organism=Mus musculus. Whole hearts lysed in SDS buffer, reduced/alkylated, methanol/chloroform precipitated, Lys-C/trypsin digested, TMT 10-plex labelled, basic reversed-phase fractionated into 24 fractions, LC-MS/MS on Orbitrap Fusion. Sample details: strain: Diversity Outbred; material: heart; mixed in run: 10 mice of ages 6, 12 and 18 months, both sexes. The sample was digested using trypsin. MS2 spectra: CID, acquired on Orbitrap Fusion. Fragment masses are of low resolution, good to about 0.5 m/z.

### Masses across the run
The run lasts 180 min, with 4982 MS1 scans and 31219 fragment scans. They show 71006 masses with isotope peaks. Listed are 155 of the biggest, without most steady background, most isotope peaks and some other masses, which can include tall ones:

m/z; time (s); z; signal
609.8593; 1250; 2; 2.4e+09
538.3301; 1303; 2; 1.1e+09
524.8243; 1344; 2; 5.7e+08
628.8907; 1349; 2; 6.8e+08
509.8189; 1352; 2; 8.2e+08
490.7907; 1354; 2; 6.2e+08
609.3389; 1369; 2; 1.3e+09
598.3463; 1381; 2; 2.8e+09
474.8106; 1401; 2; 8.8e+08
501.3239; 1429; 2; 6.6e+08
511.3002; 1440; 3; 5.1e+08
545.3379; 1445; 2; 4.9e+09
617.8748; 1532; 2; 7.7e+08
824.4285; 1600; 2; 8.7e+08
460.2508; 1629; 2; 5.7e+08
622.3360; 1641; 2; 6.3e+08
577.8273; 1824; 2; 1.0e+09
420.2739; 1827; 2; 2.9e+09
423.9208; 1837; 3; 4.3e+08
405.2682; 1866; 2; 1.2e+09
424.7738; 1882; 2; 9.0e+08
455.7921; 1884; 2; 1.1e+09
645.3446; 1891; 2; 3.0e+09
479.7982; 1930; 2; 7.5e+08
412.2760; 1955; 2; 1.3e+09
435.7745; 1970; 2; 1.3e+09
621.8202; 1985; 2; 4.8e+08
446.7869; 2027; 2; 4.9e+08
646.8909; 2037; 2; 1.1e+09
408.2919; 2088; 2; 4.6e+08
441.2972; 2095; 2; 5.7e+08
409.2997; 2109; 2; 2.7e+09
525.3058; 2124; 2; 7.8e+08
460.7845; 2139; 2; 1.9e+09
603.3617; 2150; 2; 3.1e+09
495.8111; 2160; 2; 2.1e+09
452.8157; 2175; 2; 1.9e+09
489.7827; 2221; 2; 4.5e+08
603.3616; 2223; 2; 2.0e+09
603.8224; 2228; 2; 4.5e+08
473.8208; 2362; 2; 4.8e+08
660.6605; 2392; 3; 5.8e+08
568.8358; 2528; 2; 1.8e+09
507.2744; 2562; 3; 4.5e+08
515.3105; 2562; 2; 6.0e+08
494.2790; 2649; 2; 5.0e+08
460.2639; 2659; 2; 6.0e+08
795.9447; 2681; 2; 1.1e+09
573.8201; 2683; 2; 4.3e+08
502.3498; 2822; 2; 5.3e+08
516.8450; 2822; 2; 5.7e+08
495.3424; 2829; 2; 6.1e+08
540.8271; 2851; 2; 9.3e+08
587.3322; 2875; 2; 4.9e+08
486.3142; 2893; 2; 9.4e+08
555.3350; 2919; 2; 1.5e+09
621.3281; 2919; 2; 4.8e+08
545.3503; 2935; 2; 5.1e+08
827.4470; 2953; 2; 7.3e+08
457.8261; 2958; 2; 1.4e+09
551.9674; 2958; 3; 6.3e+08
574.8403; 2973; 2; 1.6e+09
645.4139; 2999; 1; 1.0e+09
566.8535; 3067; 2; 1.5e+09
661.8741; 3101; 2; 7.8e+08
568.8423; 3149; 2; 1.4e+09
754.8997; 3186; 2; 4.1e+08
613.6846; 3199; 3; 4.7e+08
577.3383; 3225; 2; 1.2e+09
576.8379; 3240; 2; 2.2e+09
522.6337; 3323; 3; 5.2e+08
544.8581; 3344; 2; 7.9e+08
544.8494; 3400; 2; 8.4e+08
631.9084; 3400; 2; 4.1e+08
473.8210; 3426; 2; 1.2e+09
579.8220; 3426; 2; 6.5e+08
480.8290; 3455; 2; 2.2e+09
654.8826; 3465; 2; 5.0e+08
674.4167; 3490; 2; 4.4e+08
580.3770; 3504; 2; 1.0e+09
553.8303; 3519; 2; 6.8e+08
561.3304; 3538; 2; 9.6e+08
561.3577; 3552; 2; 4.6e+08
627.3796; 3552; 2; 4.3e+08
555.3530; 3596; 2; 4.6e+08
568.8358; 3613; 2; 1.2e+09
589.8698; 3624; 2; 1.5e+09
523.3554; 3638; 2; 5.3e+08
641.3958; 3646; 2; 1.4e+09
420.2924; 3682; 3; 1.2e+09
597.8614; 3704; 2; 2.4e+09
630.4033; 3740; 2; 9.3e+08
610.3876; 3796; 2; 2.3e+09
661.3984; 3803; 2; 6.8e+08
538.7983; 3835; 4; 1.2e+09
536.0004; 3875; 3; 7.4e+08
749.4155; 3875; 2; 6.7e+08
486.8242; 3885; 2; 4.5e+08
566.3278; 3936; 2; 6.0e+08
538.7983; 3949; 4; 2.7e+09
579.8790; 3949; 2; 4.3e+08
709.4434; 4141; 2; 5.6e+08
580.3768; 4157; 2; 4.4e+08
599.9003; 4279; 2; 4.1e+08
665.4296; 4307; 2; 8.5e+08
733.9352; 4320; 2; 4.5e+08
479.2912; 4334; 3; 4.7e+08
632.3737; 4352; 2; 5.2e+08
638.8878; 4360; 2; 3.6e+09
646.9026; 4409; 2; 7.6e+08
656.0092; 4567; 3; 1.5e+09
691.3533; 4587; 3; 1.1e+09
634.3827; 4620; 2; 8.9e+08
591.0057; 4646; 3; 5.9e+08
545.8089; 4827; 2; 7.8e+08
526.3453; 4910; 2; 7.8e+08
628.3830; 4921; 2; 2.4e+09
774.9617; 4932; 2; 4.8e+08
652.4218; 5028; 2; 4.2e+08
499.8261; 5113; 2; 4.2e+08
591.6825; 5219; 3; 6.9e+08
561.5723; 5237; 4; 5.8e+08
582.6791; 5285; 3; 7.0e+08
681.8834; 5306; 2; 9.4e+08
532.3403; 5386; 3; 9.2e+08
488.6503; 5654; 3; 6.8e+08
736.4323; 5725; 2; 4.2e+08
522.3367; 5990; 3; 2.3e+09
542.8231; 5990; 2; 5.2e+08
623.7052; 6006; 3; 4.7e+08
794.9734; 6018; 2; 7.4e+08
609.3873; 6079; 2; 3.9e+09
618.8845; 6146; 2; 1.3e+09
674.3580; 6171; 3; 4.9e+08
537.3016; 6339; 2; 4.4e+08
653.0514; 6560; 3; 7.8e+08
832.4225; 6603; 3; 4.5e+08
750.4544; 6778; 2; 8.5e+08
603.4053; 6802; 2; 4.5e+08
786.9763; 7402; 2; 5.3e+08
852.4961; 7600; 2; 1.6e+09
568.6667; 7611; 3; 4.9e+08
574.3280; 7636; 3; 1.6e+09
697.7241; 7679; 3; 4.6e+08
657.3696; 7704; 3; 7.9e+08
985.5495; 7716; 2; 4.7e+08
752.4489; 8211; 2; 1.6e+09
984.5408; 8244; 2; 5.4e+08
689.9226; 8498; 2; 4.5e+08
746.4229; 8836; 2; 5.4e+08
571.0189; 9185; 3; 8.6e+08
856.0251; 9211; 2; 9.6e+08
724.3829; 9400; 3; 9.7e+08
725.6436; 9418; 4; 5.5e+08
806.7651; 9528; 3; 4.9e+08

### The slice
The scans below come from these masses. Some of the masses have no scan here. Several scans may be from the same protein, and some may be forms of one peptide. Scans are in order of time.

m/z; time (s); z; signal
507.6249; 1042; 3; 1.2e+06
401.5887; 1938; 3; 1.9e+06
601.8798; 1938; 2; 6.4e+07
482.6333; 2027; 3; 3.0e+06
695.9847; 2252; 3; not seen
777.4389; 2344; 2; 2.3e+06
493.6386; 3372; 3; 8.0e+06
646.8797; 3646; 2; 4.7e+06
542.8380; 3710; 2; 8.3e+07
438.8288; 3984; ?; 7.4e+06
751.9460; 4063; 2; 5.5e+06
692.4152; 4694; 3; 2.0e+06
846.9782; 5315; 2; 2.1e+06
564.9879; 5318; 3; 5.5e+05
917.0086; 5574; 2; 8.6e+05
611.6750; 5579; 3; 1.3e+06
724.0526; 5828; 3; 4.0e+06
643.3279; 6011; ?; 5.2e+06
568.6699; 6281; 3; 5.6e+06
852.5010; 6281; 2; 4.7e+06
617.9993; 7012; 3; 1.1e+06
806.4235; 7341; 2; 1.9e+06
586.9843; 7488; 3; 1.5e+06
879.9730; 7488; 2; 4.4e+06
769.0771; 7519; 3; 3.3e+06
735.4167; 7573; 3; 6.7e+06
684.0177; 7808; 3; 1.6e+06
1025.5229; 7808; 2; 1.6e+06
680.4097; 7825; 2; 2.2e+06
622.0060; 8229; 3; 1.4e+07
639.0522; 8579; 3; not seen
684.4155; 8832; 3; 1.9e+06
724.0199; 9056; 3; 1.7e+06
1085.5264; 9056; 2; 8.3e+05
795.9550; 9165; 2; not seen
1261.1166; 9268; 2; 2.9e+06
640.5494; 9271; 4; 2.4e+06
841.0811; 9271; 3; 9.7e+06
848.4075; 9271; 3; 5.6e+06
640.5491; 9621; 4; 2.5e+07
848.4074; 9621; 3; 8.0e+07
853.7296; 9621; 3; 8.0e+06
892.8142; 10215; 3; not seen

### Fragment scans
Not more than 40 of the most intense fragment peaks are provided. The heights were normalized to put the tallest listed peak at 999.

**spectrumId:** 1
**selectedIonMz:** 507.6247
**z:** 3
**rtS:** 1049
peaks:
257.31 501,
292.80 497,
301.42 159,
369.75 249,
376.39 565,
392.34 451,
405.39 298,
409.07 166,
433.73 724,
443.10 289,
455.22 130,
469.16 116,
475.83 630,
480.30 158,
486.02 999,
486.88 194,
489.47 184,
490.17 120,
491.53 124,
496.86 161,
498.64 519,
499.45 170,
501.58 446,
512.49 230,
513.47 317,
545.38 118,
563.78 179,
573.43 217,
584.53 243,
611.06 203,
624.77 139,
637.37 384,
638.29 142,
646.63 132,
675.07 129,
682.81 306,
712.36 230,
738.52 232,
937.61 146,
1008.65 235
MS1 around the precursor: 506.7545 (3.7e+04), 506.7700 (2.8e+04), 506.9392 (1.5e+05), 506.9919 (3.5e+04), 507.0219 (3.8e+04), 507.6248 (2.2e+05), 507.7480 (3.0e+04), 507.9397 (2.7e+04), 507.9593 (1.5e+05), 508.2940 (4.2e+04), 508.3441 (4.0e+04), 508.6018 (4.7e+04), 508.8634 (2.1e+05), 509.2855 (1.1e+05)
Suggested sequence: (tmt)-APGGPEAGAAHK(tmt)
Conf.: 0.99
Protein: RIKEN cDNA 2200002D01 gene (2200002D01Rik, Q9D809)
Fragment matches: 376.39 -> y1, 513.47 -> y2, 584.53 -> y3, 292.80 -> y3++, 392.34 -> y6++, 611.06 -> y11++, 301.42 -> b1, 512.49 -> b4, 738.52 -> b6, 405.39 -> b7++, 433.73 -> b8++, 937.61 -> b9, 1008.65 -> b10, 573.43 -> b11++

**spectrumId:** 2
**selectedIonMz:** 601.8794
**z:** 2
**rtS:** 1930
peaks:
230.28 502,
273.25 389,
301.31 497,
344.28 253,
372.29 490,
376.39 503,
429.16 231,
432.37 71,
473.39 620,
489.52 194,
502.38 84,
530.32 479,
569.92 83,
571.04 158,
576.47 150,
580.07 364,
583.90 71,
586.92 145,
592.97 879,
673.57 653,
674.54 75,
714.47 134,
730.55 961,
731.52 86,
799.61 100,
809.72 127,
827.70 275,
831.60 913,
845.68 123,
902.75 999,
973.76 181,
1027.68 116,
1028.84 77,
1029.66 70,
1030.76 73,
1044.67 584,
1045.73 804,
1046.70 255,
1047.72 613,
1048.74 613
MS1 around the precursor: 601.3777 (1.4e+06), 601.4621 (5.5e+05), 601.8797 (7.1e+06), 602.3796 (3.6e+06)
Suggested sequence: (tmt)-AATGPSIK(tmt)
Conf.: 0.99
Protein: Small ribosomal subunit protein RACK1 (Rack1, P68040)
Fragment matches: 376.39 -> y1, 489.52 -> y2, 576.47 -> y3, 673.57 -> y4, 730.55 -> y5, 831.60 -> y6, 902.75 -> y7, 301.31 -> b1, 372.29 -> b2, 473.39 -> b3, 530.32 -> b4, 714.47 -> b6, 827.70 -> b7, 273.25 -> a1, 344.28 -> a2, 502.38 -> a4, 799.61 -> a7, 592.97 -> precursor-H2O++, 674.54 -> y4 isotope, 731.52 -> y5 isotope

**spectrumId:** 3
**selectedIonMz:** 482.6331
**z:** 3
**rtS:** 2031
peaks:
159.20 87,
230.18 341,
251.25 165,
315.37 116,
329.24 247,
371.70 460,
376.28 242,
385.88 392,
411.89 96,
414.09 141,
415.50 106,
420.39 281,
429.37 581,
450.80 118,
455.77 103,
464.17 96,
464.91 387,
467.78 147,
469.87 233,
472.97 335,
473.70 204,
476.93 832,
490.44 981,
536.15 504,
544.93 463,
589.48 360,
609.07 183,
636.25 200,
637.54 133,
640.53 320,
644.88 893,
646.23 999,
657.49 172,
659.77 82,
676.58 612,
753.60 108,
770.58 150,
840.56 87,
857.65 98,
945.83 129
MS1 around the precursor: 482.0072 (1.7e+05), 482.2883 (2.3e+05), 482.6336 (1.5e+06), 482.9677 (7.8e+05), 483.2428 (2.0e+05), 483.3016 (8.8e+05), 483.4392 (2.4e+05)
Suggested sequence: (tmt)-RDGVISVNK(tmt)
Conf.: 0.99
Protein: Nidogen-2 (Nid2, O88322)
Fragment matches: 376.28 -> y1, 490.44 -> y2, 589.48 -> y3, 676.58 -> y4, 945.83 -> y7, 473.70 -> y7++, 251.25 -> b2++, 657.49 -> b4, 329.24 -> b4++, 770.58 -> b5, 385.88 -> b5++, 857.65 -> b6, 429.37 -> b6++, 536.15 -> b8++, 840.56 -> b6-NH3, 420.39 -> b6-H2O++, 469.87 -> b7-H2O++, 476.93 -> precursor-H2O+++

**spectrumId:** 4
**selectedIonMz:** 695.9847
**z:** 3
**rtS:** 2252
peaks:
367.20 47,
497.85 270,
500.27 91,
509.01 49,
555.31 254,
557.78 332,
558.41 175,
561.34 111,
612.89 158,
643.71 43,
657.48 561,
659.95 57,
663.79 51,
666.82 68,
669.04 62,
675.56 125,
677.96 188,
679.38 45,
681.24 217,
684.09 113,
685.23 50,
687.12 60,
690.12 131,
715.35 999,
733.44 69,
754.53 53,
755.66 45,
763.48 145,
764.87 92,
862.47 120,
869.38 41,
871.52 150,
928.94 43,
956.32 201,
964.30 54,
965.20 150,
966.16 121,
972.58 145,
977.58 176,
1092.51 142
Suggested sequence: (tmt)-DSETAEDDISDVPGTQR and a sodium ion in place of a proton (+21.982 Da), position not fixed by the fragments
Conf.: 0.90
Protein: Striated muscle-specific serine/threonine-protein kinase (Speg, Q62407)
Fragment matches: 558.41 -> y5, 657.48 -> y6, 972.58 -> y9, 555.31 -> y10++, 612.89 -> y11++, 763.48 -> y14++, 871.52 -> y16++, 561.34 -> b3, 733.44 -> b5, 367.20 -> b5++, 862.47 -> b6, 977.58 -> b7, 557.78 -> b8++, 715.35 -> b11++, 764.87 -> b12++, 956.32 -> b16++, 690.12 -> precursor-H2O+++

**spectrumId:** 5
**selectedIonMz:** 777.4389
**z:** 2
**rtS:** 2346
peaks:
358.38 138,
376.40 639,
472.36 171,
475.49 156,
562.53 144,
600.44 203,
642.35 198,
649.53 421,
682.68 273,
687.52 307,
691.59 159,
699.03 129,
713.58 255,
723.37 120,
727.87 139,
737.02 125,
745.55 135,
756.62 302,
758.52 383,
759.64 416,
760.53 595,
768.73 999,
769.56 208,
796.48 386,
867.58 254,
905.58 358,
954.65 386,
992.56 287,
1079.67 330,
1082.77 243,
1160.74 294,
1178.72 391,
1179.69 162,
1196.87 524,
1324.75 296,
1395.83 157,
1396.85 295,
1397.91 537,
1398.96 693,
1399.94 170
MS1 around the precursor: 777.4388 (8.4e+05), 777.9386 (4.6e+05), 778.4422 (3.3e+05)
Suggested sequence: (tmt)-QNQSAFSSVK(tmt)
Conf.: 0.99
Protein: Xin actin-binding repeat-containing protein 2 (Xirp2, Q4U4S6)
Fragment matches: 376.40 -> y1, 475.49 -> y2, 562.53 -> y3, 649.53 -> y4, 796.48 -> y5, 867.58 -> y6, 954.65 -> y7, 1082.77 -> y8, 1196.87 -> y9, 358.38 -> b1, 472.36 -> b2, 600.44 -> b3, 687.52 -> b4, 758.52 -> b5, 905.58 -> b6, 992.56 -> b7, 1079.67 -> b8, 1178.72 -> b9, 1160.74 -> b9-H2O, 768.73 -> precursor-H2O++

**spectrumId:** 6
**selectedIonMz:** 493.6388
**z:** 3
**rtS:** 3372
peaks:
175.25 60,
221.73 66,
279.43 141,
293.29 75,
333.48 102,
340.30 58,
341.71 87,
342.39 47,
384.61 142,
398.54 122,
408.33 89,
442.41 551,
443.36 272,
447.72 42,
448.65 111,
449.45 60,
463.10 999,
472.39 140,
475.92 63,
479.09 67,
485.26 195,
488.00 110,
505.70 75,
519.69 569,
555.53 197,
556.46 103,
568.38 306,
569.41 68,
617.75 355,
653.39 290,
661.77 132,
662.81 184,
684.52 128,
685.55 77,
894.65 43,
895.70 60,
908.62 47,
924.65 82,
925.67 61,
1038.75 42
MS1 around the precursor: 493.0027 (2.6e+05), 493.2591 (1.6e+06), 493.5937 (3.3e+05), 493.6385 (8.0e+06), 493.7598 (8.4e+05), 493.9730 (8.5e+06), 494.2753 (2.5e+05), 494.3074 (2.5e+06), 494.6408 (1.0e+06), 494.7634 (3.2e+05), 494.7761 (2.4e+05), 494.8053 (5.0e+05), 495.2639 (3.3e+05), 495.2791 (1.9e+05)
Suggested sequence: (tmt)-RAGAPLEIPVAR
Conf.: 0.99
Protein: Striated muscle-specific serine/threonine-protein kinase (Speg, Q62407)
Fragment matches: 175.25 -> y1, 442.41 -> y4, 221.73 -> y4++, 555.53 -> y5, 684.52 -> y6, 894.65 -> y8, 447.72 -> y8++, 293.29 -> b4++, 341.71 -> b5++, 398.54 -> b6++, 924.65 -> b7, 463.10 -> b7++, 519.69 -> b8++, 617.75 -> b10++, 653.39 -> b11++, 488.00 -> precursor-H2O+++, 925.67 -> b7 isotope

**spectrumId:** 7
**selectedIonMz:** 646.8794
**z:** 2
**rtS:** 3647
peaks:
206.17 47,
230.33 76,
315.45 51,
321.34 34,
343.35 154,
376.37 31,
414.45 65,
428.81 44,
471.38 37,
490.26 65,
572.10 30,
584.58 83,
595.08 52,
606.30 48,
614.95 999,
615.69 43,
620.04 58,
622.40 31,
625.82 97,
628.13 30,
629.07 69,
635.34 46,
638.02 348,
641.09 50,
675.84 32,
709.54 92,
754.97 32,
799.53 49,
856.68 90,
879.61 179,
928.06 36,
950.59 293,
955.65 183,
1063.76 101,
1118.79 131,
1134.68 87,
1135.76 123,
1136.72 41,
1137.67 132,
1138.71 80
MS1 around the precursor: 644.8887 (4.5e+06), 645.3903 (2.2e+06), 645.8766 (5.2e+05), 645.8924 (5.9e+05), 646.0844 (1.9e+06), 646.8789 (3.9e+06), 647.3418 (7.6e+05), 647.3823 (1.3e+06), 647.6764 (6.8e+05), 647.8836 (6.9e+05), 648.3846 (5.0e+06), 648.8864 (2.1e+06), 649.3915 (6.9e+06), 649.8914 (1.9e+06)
Suggested sequence: (tmt)-LAGISQGVYR
Conf.: 0.99
Protein: Acyl-CoA dehydrogenase family member 11 (Acad11, Q80XL6)
Fragment matches: 622.40 -> y5, 709.54 -> y6, 879.61 -> y8, 950.59 -> y9, 343.35 -> b1, 414.45 -> b2, 471.38 -> b3, 584.58 -> b4, 799.53 -> b6, 856.68 -> b7, 955.65 -> b8, 1118.79 -> b9, 321.34 -> y2-NH3, 315.45 -> a1, 638.02 -> precursor-H2O++

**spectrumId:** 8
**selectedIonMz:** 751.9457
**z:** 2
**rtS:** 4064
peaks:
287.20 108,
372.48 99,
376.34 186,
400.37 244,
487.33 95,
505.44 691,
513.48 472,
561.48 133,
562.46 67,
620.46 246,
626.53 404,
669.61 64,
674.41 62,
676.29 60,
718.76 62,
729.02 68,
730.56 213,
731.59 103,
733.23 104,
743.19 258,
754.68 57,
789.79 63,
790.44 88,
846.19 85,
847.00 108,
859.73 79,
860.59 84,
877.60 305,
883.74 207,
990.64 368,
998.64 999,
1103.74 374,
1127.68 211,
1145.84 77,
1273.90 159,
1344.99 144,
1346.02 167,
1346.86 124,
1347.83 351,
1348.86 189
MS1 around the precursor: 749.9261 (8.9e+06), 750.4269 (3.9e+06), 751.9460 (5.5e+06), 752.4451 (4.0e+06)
Suggested sequence: (tmt)-GILIQEDEK(tmt)
Conf.: 0.99
Protein: Xin actin-binding repeat-containing protein 2 (Xirp2, Q4U4S6)
Fragment matches: 376.34 -> y1, 505.44 -> y2, 620.46 -> y3, 877.60 -> y5, 990.64 -> y6, 1103.74 -> y7, 287.20 -> b1, 400.37 -> b2, 513.48 -> b3, 626.53 -> b4, 754.68 -> b5, 883.74 -> b6, 998.64 -> b7, 1127.68 -> b8, 859.73 -> y5-H2O, 860.59 -> y5-NH3, 372.48 -> a2, 743.19 -> precursor-H2O++

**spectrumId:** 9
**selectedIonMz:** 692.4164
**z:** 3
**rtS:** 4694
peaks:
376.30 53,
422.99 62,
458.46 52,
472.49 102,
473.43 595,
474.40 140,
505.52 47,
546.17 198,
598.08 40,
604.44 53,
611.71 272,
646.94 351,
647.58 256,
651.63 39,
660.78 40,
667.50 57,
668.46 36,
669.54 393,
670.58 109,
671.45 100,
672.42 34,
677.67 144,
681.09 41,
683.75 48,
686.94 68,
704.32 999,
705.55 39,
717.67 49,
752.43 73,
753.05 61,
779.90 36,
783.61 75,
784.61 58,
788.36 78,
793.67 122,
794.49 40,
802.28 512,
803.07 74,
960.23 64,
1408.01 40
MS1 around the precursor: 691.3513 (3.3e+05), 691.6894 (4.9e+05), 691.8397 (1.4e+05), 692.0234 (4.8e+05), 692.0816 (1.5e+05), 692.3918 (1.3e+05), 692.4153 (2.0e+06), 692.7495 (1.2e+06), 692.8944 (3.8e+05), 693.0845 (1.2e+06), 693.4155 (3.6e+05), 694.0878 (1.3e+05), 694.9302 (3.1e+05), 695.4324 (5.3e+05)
Suggested sequence: (tmt)-K(tmt)QEVFMANPVPK(tmt)
Conf.: 0.99
Protein: Dehydrogenase/reductase SDR family member 7C (Dhrs7c, Q8CHS7)
Fragment matches: 376.30 -> y1, 473.43 -> y2, 669.54 -> y4, 783.61 -> y5, 681.09 -> y10++, 422.99 -> b3++, 472.49 -> b4++, 546.17 -> b5++, 611.71 -> b6++, 646.94 -> b7++, 704.32 -> b8++, 752.43 -> b9++, 802.28 -> b10++, 651.63 -> y4-H2O, 474.40 -> y2 isotope, 670.58 -> y4 isotope

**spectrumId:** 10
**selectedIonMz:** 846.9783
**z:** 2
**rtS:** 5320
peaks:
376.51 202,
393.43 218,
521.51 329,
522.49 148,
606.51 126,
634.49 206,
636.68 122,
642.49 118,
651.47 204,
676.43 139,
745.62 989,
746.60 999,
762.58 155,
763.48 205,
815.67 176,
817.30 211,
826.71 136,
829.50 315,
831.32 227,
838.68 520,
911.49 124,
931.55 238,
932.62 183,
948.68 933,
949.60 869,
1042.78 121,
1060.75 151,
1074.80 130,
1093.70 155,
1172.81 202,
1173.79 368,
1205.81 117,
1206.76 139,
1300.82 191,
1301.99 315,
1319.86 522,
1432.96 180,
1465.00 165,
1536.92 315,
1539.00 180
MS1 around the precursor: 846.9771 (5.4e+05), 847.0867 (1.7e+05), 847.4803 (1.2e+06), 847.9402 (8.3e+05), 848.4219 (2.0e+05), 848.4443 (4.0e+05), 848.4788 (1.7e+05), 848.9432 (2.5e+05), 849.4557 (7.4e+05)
Suggested sequence: (tmt)-YQLQADGSLIISR
Conf.: 0.99
Protein: Papilin (Papln, Q9EPX2)
Fragment matches: 745.62 -> y7, 1172.81 -> y11, 1300.82 -> y12, 393.43 -> b1, 521.51 -> b2, 634.49 -> b3, 762.58 -> b4, 948.68 -> b6, 1205.81 -> b9, 1042.78 -> y10-NH3, 815.67 -> b5-H2O, 606.51 -> a3, 931.55 -> y9 or b6-NH3, 522.49 -> b2 isotope

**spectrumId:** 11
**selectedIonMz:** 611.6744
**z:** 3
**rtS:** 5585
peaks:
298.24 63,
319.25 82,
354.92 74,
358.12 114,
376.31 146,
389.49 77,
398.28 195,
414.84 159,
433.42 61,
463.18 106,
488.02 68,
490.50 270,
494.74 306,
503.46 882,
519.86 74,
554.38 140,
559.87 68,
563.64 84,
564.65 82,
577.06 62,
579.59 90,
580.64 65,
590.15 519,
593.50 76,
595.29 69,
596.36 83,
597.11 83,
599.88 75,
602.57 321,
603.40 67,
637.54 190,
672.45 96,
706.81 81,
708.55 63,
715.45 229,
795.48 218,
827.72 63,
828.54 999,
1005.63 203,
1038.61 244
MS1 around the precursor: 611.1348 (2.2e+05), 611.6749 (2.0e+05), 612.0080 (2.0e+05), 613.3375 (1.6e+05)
Suggested sequence: (tmt)-QNGWLPISAM(ox)NK(tmt)
Conf.: 0.99
Protein: NADH dehydrogenase [ubiquinone] flavoprotein 2, mitochondrial (Ndufv2, Q9D6J6)
Fragment matches: 376.31 -> y1, 490.50 -> y2, 637.54 -> y3, 319.25 -> y3++, 708.55 -> y4, 354.92 -> y4++, 795.48 -> y5, 398.28 -> y5++, 1005.63 -> y7, 503.46 -> y7++, 559.87 -> y8++, 715.45 -> b4, 828.54 -> b5, 414.84 -> b5++, 463.18 -> b6++, 1038.61 -> b7, 519.86 -> b7++, 563.64 -> b8++, 554.38 -> b8-H2O++, 590.15 -> b9-H2O++, 672.45 -> b10++ or y10-H2O++

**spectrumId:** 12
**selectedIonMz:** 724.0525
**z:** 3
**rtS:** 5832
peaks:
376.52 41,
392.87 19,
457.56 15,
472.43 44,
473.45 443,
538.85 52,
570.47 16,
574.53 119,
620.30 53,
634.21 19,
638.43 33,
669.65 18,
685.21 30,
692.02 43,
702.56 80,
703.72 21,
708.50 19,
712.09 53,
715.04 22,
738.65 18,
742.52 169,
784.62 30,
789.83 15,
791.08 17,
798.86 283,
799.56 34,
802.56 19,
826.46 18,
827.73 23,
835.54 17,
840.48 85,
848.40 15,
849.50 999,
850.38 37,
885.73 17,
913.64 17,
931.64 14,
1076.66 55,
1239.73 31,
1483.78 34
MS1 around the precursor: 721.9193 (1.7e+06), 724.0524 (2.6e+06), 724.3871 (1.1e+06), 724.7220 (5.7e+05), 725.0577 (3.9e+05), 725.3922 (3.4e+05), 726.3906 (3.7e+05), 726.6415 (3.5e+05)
Suggested sequence: (tmt)-VQINDNYYEDLTPK(tmt)
Conf.: 0.99
Protein: NADH dehydrogenase [ubiquinone] flavoprotein 2, mitochondrial (Ndufv2, Q9D6J6)
Fragment matches: 376.52 -> y1, 473.45 -> y2, 574.53 -> y3, 802.56 -> y5, 931.64 -> y6, 570.47 -> b3, 799.56 -> b5, 1076.66 -> b7, 1239.73 -> b8, 685.21 -> b9++, 1483.78 -> b10, 742.52 -> b10++, 798.86 -> b11++, 849.50 -> b12++, 784.62 -> y5-H2O, 840.48 -> b12-H2O++

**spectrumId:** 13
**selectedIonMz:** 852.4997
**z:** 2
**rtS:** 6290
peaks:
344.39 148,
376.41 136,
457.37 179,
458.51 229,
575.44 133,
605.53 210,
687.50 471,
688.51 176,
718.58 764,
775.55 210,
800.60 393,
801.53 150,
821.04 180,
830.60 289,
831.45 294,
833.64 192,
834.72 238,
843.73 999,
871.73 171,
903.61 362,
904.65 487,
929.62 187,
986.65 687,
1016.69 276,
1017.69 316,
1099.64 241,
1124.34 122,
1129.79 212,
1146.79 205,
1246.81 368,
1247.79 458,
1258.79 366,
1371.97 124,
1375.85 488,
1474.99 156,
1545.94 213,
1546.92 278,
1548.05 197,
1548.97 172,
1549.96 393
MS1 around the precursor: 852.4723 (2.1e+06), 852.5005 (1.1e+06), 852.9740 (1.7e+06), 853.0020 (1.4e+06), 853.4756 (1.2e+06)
Suggested sequence: (tmt)-NITEIADLTQK(tmt)
Conf.: 0.99
Protein: Troponin I, cardiac muscle (Tnni3, P48787)
Fragment matches: 376.41 -> y1, 605.53 -> y3, 718.58 -> y4, 833.64 -> y5, 904.65 -> y6, 1017.69 -> y7, 1146.79 -> y8, 1247.79 -> y9, 344.39 -> b1, 457.37 -> b2, 687.50 -> b4, 800.60 -> b5, 871.73 -> b6, 986.65 -> b7, 1099.64 -> b8, 1129.79 -> y8-NH3, 843.73 -> precursor-H2O++, 688.51 -> b4 isotope, 801.53 -> b5 isotope

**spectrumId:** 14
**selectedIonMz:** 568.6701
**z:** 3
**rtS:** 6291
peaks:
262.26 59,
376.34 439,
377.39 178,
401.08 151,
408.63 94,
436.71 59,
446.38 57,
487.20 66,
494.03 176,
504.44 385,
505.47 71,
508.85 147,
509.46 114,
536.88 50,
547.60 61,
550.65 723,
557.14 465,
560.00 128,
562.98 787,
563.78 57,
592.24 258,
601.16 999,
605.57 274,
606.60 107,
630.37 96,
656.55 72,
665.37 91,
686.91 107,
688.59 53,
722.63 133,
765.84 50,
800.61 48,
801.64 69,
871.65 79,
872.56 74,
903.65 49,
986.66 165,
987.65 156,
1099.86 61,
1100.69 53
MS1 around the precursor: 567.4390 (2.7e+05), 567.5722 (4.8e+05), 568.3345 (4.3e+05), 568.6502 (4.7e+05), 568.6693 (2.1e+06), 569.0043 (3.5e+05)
Same neutral mass as scan 13, in a different charge state and at about the same time. Recurring here: that scan's b5, b6, b7, b8, y1 and y3.
Suggested sequence: (tmt)-NITEIADLTQK(tmt)
Conf.: 0.99
Protein: Troponin I, cardiac muscle (Tnni3, P48787)
Fragment matches: 376.34 -> y1, 504.44 -> y2, 605.57 -> y3, 509.46 -> y7++, 800.61 -> b5, 401.08 -> b5++, 871.65 -> b6, 986.66 -> b7, 494.03 -> b7++, 1099.86 -> b8, 550.65 -> b8++, 601.16 -> b9++, 562.98 -> precursor-H2O+++, 505.47 -> y2 isotope, 606.60 -> y3 isotope, 1100.69 -> b8 isotope

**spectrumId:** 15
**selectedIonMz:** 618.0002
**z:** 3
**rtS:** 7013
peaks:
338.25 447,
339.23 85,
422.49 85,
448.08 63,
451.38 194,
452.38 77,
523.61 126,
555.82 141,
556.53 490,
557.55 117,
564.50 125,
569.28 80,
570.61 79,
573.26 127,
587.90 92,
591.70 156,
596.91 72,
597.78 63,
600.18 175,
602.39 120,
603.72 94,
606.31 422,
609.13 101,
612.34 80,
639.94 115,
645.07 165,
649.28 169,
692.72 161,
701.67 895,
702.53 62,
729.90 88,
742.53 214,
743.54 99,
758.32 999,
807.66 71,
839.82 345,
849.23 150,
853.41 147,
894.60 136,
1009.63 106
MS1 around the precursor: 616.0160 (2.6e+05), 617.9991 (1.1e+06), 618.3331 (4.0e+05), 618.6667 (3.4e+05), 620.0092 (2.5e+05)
Suggested sequence: (tmt)-NLVWTDSDQLLYR
Conf.: 0.99
Protein: Large ribosomal subunit protein mL37 (Mrpl37, Q921S7)
Fragment matches: 338.25 -> y2, 451.38 -> y3, 564.50 -> y4, 807.66 -> y6, 894.60 -> y7, 448.08 -> y7++, 1009.63 -> y8, 555.82 -> y9++, 649.28 -> y10++, 556.53 -> b3, 742.53 -> b4, 422.49 -> b5++, 523.61 -> b7++, 645.07 -> b9++, 701.67 -> b10++, 758.32 -> b11++, 839.82 -> b12++, 639.94 -> y10-H2O++, 692.72 -> b10-H2O++ or y5, 612.34 -> precursor-H2O+++, 452.38 -> y3 isotope, 557.55 -> b3 isotope, 743.54 -> b4 isotope

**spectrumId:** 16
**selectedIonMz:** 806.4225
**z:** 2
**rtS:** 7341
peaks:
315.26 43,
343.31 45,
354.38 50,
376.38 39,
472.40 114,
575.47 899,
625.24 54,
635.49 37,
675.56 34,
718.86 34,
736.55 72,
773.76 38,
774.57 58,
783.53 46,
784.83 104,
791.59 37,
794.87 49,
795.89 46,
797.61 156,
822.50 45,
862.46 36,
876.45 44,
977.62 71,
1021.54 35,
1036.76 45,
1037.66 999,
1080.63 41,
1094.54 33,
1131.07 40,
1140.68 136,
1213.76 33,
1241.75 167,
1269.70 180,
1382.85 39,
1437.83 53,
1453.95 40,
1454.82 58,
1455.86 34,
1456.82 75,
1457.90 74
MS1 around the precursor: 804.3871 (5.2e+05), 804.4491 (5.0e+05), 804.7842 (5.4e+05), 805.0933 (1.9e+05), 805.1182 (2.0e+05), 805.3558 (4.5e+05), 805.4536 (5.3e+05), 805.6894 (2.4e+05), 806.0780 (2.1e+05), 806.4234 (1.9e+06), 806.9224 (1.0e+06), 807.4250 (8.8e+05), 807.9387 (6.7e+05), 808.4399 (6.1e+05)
Suggested sequence: (tmt)-IEYTWDGFPVR
Conf.: 0.99
Protein: UPF0462 protein C4orf33 homolog (D3Ertd751e, Q8BGN2)
Fragment matches: 575.47 -> y5, 876.45 -> y7, 977.62 -> y8, 1140.68 -> y9, 1269.70 -> y10, 343.31 -> b1, 472.40 -> b2, 635.49 -> b3, 736.55 -> b4, 1037.66 -> b6, 1094.54 -> b7, 1241.75 -> b8, 1437.83 -> b10, 354.38 -> y3-NH3, 315.26 -> a1, 1213.76 -> a8, 797.61 -> precursor-H2O++

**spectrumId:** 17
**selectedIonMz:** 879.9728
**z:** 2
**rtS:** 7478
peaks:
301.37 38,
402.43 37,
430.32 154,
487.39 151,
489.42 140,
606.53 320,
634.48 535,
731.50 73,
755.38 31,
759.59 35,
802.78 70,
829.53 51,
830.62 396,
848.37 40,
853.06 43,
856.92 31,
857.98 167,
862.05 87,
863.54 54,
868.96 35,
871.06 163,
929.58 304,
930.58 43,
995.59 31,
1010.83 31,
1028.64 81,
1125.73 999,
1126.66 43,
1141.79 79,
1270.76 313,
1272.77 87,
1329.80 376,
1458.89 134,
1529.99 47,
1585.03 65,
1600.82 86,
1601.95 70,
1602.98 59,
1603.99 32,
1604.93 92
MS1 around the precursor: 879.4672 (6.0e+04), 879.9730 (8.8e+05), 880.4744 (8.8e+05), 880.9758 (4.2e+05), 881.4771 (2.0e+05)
Suggested sequence: (tmt)-AEGFPVPTIEWQR
Conf.: 0.99
Protein: Papilin (Papln, Q9EPX2)
Fragment matches: 489.42 -> y3, 929.58 -> y7, 1125.73 -> y9, 1272.77 -> y10, 1329.80 -> y11, 1458.89 -> y12, 301.37 -> b1, 430.32 -> b2, 487.39 -> b3, 634.48 -> b4, 830.62 -> b6, 1141.79 -> b9, 1270.76 -> b10, 1585.03 -> b12, 402.43 -> a2, 606.53 -> a4, 1028.64 -> y8 or b8, 871.06 -> precursor-H2O++, 930.58 -> y7 isotope, 1126.66 -> y9 isotope

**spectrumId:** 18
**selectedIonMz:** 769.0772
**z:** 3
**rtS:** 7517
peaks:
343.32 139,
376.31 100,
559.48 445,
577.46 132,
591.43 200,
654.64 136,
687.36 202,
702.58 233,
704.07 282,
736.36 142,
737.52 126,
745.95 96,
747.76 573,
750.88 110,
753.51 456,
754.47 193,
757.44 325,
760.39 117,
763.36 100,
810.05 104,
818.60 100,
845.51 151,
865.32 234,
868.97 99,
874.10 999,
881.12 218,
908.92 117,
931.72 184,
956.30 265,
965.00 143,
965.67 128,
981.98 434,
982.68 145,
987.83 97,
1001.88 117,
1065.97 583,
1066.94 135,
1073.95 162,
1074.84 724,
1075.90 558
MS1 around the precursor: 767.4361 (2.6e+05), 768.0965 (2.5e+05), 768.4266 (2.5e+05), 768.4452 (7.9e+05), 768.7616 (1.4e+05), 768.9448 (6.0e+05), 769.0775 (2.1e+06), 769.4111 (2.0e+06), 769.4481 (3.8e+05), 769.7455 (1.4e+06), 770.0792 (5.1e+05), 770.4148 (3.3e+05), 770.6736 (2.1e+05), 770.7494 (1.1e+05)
Suggested sequence: unknown

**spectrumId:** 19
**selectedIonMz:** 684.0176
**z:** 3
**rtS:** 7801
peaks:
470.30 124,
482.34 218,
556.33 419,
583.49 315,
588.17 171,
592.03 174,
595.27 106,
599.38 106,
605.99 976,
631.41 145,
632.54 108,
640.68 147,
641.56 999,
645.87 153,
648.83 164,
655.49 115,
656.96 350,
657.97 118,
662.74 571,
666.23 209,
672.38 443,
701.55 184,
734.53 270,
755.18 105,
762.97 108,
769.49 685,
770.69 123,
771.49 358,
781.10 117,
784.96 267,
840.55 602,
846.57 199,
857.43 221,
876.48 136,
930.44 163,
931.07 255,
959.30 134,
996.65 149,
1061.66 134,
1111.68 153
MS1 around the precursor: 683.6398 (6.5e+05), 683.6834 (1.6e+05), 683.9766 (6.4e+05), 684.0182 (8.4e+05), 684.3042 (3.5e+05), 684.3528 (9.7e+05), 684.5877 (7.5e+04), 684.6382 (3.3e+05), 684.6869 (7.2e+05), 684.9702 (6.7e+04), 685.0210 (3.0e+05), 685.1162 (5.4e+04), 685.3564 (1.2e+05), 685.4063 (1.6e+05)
Suggested sequence: (tmt)-GLLGSNPADGVAWTC(cam)FR
Conf.: 0.99
Protein: Iron-sulfur cluster assembly factor IBA57, mitochondrial (Iba57, Q8CAK1)
Fragment matches: 482.34 -> y3, 583.49 -> y4, 769.49 -> y5, 840.55 -> y6, 996.65 -> y8, 592.03 -> y10++, 640.68 -> y11++, 771.49 -> b6, 605.99 -> b11++, 641.56 -> b12++, 734.53 -> b13++, 784.96 -> b14++, 470.30 -> b8++ or y7++, 556.33 -> y9++ or b10++, 1111.68 -> y9 or b10, 770.69 -> y5 isotope

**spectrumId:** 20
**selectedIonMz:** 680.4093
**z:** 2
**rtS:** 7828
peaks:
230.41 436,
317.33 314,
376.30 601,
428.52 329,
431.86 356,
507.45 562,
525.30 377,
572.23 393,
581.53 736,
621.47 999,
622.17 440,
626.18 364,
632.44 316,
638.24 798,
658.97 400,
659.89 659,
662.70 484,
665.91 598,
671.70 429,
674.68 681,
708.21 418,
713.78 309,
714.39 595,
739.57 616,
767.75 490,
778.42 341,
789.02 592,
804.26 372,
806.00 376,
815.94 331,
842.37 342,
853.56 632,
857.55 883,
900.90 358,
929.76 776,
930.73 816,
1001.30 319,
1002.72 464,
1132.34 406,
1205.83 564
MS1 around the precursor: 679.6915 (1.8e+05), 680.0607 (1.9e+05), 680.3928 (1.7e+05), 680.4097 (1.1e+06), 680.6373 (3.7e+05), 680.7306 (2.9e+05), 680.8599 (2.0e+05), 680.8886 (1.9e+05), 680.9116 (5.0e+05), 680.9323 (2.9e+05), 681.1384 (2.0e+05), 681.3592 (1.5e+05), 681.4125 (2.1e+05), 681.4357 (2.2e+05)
Suggested sequence: (tmt)-SIYLFMK(tmt)
Conf.: 0.90
Protein: MICOS complex subunit Mic27 (Apool, Q78IK4)
Fragment matches: 376.30 -> y1, 507.45 -> y2, 767.75 -> y4, 930.73 -> y5, 317.33 -> b1, 853.56 -> b5, 671.70 -> precursor-H2O++

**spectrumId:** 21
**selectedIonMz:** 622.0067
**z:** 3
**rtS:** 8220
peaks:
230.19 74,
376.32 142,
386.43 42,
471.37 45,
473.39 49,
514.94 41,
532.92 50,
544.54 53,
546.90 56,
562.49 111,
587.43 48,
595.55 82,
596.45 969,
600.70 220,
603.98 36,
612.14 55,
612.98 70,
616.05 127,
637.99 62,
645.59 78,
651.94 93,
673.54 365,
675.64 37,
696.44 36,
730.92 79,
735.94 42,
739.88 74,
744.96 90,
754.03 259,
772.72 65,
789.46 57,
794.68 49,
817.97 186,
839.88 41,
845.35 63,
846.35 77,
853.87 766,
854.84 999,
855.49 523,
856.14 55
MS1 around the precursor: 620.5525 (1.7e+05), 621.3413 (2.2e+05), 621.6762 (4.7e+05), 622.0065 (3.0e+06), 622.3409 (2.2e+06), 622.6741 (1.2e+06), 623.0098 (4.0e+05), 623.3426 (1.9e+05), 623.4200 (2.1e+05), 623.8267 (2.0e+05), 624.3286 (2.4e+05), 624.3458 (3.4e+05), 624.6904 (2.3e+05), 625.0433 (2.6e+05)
Suggested sequence: not identified

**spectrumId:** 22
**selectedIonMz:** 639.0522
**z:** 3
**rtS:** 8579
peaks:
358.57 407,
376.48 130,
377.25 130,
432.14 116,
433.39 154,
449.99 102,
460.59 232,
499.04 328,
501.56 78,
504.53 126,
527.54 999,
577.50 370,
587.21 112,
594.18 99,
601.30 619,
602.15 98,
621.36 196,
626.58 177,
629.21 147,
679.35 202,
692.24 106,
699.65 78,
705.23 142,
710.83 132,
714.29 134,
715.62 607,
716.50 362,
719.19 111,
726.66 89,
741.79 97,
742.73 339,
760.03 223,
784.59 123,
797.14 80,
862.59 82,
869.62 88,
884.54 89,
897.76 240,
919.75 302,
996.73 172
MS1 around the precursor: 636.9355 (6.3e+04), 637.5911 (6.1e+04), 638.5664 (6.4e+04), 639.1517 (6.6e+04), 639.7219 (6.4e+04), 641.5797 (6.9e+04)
Suggested sequence: (tmt)-VIADVGLVGFPNAGK(tmt)
Conf.: 0.99
Protein: GTP-binding protein 10 (Gtpbp10, Q8K013)
Fragment matches: 376.48 -> y1, 433.39 -> y2, 504.53 -> y3, 715.62 -> y5, 862.59 -> y6, 432.14 -> y6++, 919.75 -> y7, 460.59 -> y7++, 784.59 -> b6, 897.76 -> b7, 996.73 -> b8, 499.04 -> b8++, 527.54 -> b9++, 601.30 -> b10++, 699.65 -> a5, 358.57 -> y5++ or y1-H2O, 716.50 -> y5 isotope

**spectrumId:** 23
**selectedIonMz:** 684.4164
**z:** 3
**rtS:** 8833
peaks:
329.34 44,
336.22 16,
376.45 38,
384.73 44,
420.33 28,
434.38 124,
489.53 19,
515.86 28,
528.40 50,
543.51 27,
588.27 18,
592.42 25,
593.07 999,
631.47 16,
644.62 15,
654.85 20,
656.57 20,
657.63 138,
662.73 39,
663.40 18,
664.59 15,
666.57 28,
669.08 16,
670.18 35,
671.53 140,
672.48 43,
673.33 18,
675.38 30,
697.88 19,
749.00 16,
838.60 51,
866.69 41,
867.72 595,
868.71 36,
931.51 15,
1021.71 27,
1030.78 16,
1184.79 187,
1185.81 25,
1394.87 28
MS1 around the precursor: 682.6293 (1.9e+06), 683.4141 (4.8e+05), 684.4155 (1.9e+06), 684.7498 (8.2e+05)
Suggested sequence: (tmt)-SLLQPVPGPFEPAIK(tmt)
Conf.: 0.99
Protein: Xin actin-binding repeat-containing protein 2 (Xirp2, Q4U4S6)
Fragment matches: 376.45 -> y1, 657.63 -> y4, 329.34 -> y4++, 1030.78 -> y7, 515.86 -> y7++, 1184.79 -> y9, 593.07 -> y9++, 671.53 -> b4, 867.72 -> b6, 434.38 -> b6++, 1021.71 -> b8, 1394.87 -> b11, 838.60 -> b14++, 672.48 -> b4 isotope, 868.71 -> b6 isotope, 1185.81 -> y9 isotope

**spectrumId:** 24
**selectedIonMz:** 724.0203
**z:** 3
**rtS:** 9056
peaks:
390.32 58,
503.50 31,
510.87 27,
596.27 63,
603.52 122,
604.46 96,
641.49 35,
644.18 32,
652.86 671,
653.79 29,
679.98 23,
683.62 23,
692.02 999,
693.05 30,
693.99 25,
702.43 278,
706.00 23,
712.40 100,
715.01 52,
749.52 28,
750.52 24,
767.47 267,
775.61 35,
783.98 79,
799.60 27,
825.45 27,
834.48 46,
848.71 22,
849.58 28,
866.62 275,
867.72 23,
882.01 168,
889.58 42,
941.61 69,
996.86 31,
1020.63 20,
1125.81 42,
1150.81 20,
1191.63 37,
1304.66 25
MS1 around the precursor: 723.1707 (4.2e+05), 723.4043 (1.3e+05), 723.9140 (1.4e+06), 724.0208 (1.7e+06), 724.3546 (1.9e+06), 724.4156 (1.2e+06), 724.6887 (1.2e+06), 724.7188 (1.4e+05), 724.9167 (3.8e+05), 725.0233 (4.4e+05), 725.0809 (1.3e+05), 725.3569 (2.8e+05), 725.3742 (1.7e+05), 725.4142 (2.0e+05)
Suggested sequence: (tmt)-DEDWNMGNIVYTLTNR
Conf.: 0.99
Protein: 1,4-alpha-glucan-branching enzyme (Gbe1, Q9D6Y9)
Fragment matches: 390.32 -> y3, 503.50 -> y4, 604.46 -> y5, 767.47 -> y6, 866.62 -> y7, 1150.81 -> y10, 641.49 -> y11++, 889.58 -> b5, 1020.63 -> b6, 1191.63 -> b8, 1304.66 -> b9, 652.86 -> b9++, 702.43 -> b10++, 783.98 -> b11++, 834.48 -> b12++, 941.61 -> b14++, 749.52 -> y6-H2O, 882.01 -> b13-H2O++, 867.72 -> y7 isotope

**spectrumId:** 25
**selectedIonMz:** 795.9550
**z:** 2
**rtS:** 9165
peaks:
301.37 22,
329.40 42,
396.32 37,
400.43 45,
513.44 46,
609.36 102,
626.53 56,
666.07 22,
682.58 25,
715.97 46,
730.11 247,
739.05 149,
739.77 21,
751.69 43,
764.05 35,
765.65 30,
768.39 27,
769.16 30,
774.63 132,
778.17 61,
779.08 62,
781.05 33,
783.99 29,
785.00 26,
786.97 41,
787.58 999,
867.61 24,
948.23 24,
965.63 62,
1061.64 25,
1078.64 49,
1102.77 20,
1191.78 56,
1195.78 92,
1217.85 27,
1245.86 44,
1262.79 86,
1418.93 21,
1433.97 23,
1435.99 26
Suggested sequence: (tmt)-VALILQNVDLQN and a sodium ion in place of a proton (+21.982 Da), position not fixed by the fragments
Conf.: 0.90
Protein: 1,4-alpha-glucan-branching enzyme (Gbe1, Q9D6Y9)
Fragment matches: 965.63 -> y8, 1078.64 -> y9, 1191.78 -> y10, 1262.79 -> y11, 329.40 -> b1, 400.43 -> b2, 513.44 -> b3, 626.53 -> b4, 739.77 -> b5, 867.61 -> b6, 1217.85 -> b9, 1061.64 -> y9-NH3, 301.37 -> a1, 786.97 -> precursor-H2O++

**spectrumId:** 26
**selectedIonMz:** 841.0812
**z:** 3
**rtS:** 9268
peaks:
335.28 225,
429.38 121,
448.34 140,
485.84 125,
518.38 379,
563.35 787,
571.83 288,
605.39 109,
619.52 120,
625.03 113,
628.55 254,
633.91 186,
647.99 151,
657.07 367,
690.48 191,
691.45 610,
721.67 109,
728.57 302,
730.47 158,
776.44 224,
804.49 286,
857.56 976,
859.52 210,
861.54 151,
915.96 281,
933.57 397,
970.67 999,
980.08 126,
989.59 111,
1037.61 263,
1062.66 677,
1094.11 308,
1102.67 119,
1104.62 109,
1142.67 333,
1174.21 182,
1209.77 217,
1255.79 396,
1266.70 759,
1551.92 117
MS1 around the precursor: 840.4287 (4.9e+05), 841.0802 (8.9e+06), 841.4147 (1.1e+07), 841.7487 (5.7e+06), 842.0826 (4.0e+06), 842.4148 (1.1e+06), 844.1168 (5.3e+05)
Suggested sequence: (tmt)-C(cam)QPLELDGLGFEELQDLC(cam)R
Conf.: 0.99
Protein: Troponin I, cardiac muscle (Tnni3, P48787)
Fragment matches: 335.28 -> y2, 448.34 -> y3, 563.35 -> y4, 691.45 -> y5, 804.49 -> y6, 933.57 -> y7, 1062.66 -> y8, 1209.77 -> y9, 605.39 -> y9++, 1266.70 -> y10, 633.91 -> y10++, 690.48 -> y11++, 1551.92 -> y13, 776.44 -> y13++, 518.38 -> b2, 728.57 -> b4, 857.56 -> b5, 429.38 -> b5++, 970.67 -> b6, 485.84 -> b6++, 1142.67 -> b8, 1255.79 -> b9, 628.55 -> b9++, 657.07 -> b10++, 730.47 -> b11++, 859.52 -> b13++, 915.96 -> b14++, 980.08 -> b15++, 1037.61 -> b16++, 1094.11 -> b17++, 1174.21 -> b18++, 625.03 -> y10-H2O++, 619.52 -> b9-H2O++, 647.99 -> b10-H2O++, 721.67 -> b11-H2O++

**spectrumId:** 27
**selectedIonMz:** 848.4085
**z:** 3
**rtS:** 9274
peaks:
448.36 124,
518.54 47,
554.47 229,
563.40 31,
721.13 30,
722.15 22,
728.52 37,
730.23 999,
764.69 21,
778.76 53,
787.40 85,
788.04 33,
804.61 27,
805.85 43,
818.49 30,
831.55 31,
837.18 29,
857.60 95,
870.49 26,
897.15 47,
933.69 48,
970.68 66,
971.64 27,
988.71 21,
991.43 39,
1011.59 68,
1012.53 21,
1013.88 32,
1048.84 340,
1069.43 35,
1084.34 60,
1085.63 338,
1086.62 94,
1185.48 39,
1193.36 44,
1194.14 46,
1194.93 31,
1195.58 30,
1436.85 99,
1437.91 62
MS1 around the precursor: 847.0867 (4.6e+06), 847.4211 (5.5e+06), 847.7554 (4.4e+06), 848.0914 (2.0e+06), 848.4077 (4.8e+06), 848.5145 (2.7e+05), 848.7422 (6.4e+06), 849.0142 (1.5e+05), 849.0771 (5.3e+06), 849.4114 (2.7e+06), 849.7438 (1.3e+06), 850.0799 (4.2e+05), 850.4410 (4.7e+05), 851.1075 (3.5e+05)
Compared with scan 26, this peptide measures about 21.98 Da heavier. Shared peaks include that scan's b4, b5, b6, y3, y4, y6 and y7. Shifted by that mass, divided by the ion's charge: scan 26's b13++ to 870.49, b16++ to 1048.84, y13++ to 787.40.
Suggested sequence: (tmt)-C(cam)QPLELDGLGFEELQDLC(cam)R plus a sodium ion in place of a proton (+21.982 Da), site not determined
Conf.: 0.90
Protein: Troponin I, cardiac muscle (Tnni3, P48787)
Fragment matches: 448.36 -> y3, 563.40 -> y4, 804.61 -> y6, 933.69 -> y7, 730.23 -> y12++, 787.40 -> y13++, 1013.88 -> y17++, 728.52 -> b4, 857.60 -> b5, 970.68 -> b6, 1085.63 -> b7, 870.49 -> b13++, 1048.84 -> b16++, 971.64 -> b6 isotope, 1086.62 -> b7 isotope

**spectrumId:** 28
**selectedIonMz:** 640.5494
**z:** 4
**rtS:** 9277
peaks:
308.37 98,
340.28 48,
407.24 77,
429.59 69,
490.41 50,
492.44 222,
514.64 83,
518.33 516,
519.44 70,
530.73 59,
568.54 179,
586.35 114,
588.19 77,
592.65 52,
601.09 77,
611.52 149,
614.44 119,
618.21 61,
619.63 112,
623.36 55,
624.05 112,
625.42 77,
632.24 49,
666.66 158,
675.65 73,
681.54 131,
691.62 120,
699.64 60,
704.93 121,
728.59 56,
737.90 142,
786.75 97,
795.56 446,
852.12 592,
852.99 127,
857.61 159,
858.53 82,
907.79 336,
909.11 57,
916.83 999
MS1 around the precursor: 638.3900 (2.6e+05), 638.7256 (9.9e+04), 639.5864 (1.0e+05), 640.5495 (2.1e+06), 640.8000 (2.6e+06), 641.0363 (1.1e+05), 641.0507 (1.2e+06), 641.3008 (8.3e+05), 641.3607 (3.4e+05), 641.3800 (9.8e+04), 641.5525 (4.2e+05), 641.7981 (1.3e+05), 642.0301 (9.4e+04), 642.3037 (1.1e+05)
Suggested sequence: (tmt)-C(cam)QPLELDGLGFEELQDLC(cam)R, carrying a calcium ion in place of two protons (+37.947 Da) at an undetermined site
Conf.: 0.40
Protein: Troponin I, cardiac muscle (Tnni3, P48787), if the peptide is right
Fragment matches: 691.62 -> y5, 737.90 -> y12++, 852.12 -> y14++, 916.83 -> y15++, 518.33 -> b2, 308.37 -> b3++, 728.59 -> b4, 857.61 -> b5, 619.63 -> b9-H2O++, 490.41 -> a2, 519.44 -> b2 isotope, 858.53 -> b5 isotope

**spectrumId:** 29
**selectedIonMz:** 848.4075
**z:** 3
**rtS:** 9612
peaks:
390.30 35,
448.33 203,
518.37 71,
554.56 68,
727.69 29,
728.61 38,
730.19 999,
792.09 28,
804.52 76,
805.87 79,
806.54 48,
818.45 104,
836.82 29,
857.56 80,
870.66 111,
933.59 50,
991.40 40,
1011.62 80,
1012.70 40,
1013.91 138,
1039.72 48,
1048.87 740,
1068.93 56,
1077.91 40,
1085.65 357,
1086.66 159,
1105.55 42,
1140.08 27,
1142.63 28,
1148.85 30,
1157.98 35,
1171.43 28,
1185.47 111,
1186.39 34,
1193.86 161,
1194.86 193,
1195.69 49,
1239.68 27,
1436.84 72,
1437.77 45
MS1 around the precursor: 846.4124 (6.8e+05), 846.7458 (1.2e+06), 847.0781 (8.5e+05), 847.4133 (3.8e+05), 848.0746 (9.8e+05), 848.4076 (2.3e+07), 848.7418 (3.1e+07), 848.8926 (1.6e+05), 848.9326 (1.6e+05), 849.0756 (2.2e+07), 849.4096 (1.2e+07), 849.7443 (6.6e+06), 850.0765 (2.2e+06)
The same precursor as scan 27, but 6 min later. Recurring here: that scan's b7, b13++, b16++, y3, y6, y7, y12++ and y17++.
Suggested sequence: (tmt)-C(cam)QPLELDGLGFEELQDLC(cam)R, carrying a sodium ion in place of a proton (+21.982 Da) at an undetermined site
Conf.: 0.90
Protein: Troponin I, cardiac muscle (Tnni3, P48787)
Fragment matches: 448.33 -> y3, 804.52 -> y6, 933.59 -> y7, 730.19 -> y12++, 1013.91 -> y17++, 390.30 -> b1, 518.37 -> b2, 728.61 -> b4, 857.56 -> b5, 1085.65 -> b7, 1142.63 -> b8, 870.66 -> b13++, 1048.87 -> b16++, 1185.47 -> b18++, 1039.72 -> b16-H2O++, 1086.66 -> b7 isotope

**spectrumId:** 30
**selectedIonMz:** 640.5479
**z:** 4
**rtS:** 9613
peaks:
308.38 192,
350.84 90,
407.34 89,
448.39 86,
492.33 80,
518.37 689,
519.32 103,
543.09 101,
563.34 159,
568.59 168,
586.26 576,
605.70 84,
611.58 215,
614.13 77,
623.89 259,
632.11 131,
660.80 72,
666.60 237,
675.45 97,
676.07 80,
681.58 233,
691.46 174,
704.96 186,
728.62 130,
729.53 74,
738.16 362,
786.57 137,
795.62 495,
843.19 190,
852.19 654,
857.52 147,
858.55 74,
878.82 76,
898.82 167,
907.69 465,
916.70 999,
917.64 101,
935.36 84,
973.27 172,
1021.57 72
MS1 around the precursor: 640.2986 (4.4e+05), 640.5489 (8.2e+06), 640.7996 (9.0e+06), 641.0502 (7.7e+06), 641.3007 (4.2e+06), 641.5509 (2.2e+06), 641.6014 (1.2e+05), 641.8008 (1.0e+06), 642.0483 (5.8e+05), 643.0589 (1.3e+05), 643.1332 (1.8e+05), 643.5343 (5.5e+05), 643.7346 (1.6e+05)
Against scan 26, the neutral mass is about 37.94 Da heavier. The peaks in common include scan 26's b2, b4, b5, y3, y4 and y5. Shifted by that mass, divided by the ion's charge: scan 26's b13++ to 878.82, b14++ to 935.36, y13++ to 795.62.
Suggested sequence: (tmt)-C(cam)QPLELDGLGFEELQDLC(cam)R with a calcium ion in place of two protons (+37.947 Da); the site is not settled
Conf.: 0.90
Protein: Troponin I, cardiac muscle (Tnni3, P48787)
Fragment matches: 448.39 -> y3, 563.34 -> y4, 691.46 -> y5, 738.16 -> y12++, 795.62 -> y13++, 852.19 -> y14++, 916.70 -> y15++, 973.27 -> y16++, 1021.57 -> y17++, 518.37 -> b2, 308.38 -> b3++, 728.62 -> b4, 857.52 -> b5, 878.82 -> b13++, 935.36 -> b14++, 843.19 -> y14-H2O++, 907.69 -> y15-H2O++, 786.57 -> y13-H2O++ or y6-H2O, 519.32 -> b2 isotope, 729.53 -> b4 isotope, 858.55 -> b5 isotope

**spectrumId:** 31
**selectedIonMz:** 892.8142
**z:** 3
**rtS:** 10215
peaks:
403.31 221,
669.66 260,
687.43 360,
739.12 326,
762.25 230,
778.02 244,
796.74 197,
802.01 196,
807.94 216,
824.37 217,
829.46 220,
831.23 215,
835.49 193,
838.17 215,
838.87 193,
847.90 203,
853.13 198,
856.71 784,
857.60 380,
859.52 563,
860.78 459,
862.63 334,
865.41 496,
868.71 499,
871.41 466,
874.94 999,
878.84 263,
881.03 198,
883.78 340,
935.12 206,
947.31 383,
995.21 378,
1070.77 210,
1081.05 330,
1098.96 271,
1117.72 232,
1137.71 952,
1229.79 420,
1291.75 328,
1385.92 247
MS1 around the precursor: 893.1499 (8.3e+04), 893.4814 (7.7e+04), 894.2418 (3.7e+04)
Suggested sequence: (tmt)-VQVLTAGSLMGVGDM(ox)ISQQLVER
Conf.: 0.85
Protein: Mitochondrial inner membrane protein Mpv17 (Mpv17, P19258)
Fragment matches: 403.31 -> y3, 859.52 -> y7, 1291.75 -> y11, 669.66 -> b4, 1229.79 -> b10, 1385.92 -> b12, 853.13 -> b15++, 1081.05 -> b19++, 1137.71 -> b20++, 881.03 -> y16-H2O++, 1070.77 -> a9

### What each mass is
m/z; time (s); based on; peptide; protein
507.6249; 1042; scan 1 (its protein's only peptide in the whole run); (tmt)-APGGPEAGAAHK(tmt); RIKEN cDNA 2200002D01 gene (Q9D809) (rests on one peptide)
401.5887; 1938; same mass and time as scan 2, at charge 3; (tmt)-AATGPSIK(tmt); Rack1
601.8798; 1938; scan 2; (tmt)-AATGPSIK(tmt); Rack1
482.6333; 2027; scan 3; (tmt)-RDGVISVNK(tmt); Nid2
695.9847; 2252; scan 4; (tmt)-DSETAEDDISDVPGTQR, carrying a sodium ion in place of a proton (+21.982 Da) at an undetermined site; Speg
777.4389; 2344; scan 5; (tmt)-QNQSAFSSVK(tmt); Xirp2
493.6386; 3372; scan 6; (tmt)-RAGAPLEIPVAR; Speg
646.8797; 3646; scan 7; (tmt)-LAGISQGVYR; Acad11
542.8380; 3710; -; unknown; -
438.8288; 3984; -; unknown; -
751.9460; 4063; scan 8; (tmt)-GILIQEDEK(tmt); Xirp2
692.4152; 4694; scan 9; (tmt)-K(tmt)QEVFMANPVPK(tmt); Dhrs7c
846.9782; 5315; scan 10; (tmt)-YQLQADGSLIISR; Papln
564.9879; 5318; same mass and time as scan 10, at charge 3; (tmt)-YQLQADGSLIISR; Papln
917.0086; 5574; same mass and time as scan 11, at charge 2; (tmt)-QNGWLPISAM(ox)NK(tmt); Ndufv2
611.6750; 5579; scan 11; (tmt)-QNGWLPISAM(ox)NK(tmt); Ndufv2
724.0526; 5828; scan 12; (tmt)-VQINDNYYEDLTPK(tmt); Ndufv2
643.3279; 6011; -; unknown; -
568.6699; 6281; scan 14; (tmt)-NITEIADLTQK(tmt); Tnni3
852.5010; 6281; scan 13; (tmt)-NITEIADLTQK(tmt); Tnni3
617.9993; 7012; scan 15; (tmt)-NLVWTDSDQLLYR; Mrpl37
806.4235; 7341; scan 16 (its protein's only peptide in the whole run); (tmt)-IEYTWDGFPVR; D3Ertd751e (rests on one peptide)
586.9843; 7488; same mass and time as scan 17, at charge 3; (tmt)-AEGFPVPTIEWQR; Papln
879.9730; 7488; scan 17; (tmt)-AEGFPVPTIEWQR; Papln
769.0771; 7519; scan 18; unknown; -
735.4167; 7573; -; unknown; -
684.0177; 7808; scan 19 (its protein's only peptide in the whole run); (tmt)-GLLGSNPADGVAWTC(cam)FR; Iba57 (rests on one peptide)
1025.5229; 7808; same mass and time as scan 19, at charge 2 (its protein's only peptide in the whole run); (tmt)-GLLGSNPADGVAWTC(cam)FR; Iba57 (rests on one peptide)
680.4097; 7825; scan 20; (tmt)-SIYLFMK(tmt); Apool
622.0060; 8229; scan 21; unknown; -
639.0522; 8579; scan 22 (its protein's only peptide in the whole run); (tmt)-VIADVGLVGFPNAGK(tmt); Gtpbp10 (rests on one peptide)
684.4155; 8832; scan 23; (tmt)-SLLQPVPGPFEPAIK(tmt); Xirp2
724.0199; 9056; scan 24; (tmt)-DEDWNMGNIVYTLTNR; Gbe1
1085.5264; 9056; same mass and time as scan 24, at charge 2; (tmt)-DEDWNMGNIVYTLTNR; Gbe1
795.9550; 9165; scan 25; (tmt)-VALILQNVDLQN with a sodium ion in place of a proton (+21.982 Da) (unlocalised); Gbe1
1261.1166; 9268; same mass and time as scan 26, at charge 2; (tmt)-C(cam)QPLELDGLGFEELQDLC(cam)R; Tnni3
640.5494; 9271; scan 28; (tmt)-C(cam)QPLELDGLGFEELQDLC(cam)R + a calcium ion in place of two protons (+37.947 Da) (site open) (only a guess); Tnni3, if the peptide is right
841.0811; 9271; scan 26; (tmt)-C(cam)QPLELDGLGFEELQDLC(cam)R; Tnni3
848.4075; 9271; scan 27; (tmt)-C(cam)QPLELDGLGFEELQDLC(cam)R + a sodium ion in place of a proton (+21.982 Da) (site open); Tnni3
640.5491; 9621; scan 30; (tmt)-C(cam)QPLELDGLGFEELQDLC(cam)R with a calcium ion in place of two protons (+37.947 Da) (unlocalised); Tnni3
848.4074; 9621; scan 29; (tmt)-C(cam)QPLELDGLGFEELQDLC(cam)R, carrying a sodium ion in place of a proton (+21.982 Da) at an undetermined site; Tnni3
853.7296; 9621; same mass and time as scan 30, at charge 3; (tmt)-C(cam)QPLELDGLGFEELQDLC(cam)R plus a calcium ion in place of two protons (+37.947 Da), site not determined; Tnni3
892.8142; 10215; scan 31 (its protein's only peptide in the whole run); (tmt)-VQVLTAGSLMGVGDM(ox)ISQQLVER; Mpv17 (rests on one peptide)

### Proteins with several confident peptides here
- Scans 4 and 6: 2 peptides of Striated muscle-specific serine/threonine-protein kinase (Speg, Q62407). These scans cover residues 132-148 and 2149-2160 of its 3262 residues.
- Scans 5, 8 and 23: 3 peptides of Xin actin-binding repeat-containing protein 2 (Xirp2, Q4U4S6). These scans cover residues 1447-1455, 1746-1760 and 2662-2671 of its 3784 residues.
- Scans 10 and 17: 2 peptides of Papilin (Papln, Q9EPX2). These scans cover residues 950-962 and 1067-1079 of its 1280 residues.
- Scans 11 and 12: 2 peptides of NADH dehydrogenase [ubiquinone] flavoprotein 2, mitochondrial (Ndufv2, Q9D6J6). These scans cover residues 88-99 and 185-198 of its 248 residues.
- Scans 13, 14, 26, 27, 29 and 30: 2 peptides of Troponin I, cardiac muscle (Tnni3, P48787). These scans cover residues 81-99 and 122-132 of its 211 residues. Scan 28 may belong here too.
- Scans 24 and 25: 2 peptides of 1,4-alpha-glucan-branching enzyme (Gbe1, Q9D6Y9). These scans cover residues 452-467 and 691-702 of its 702 residues.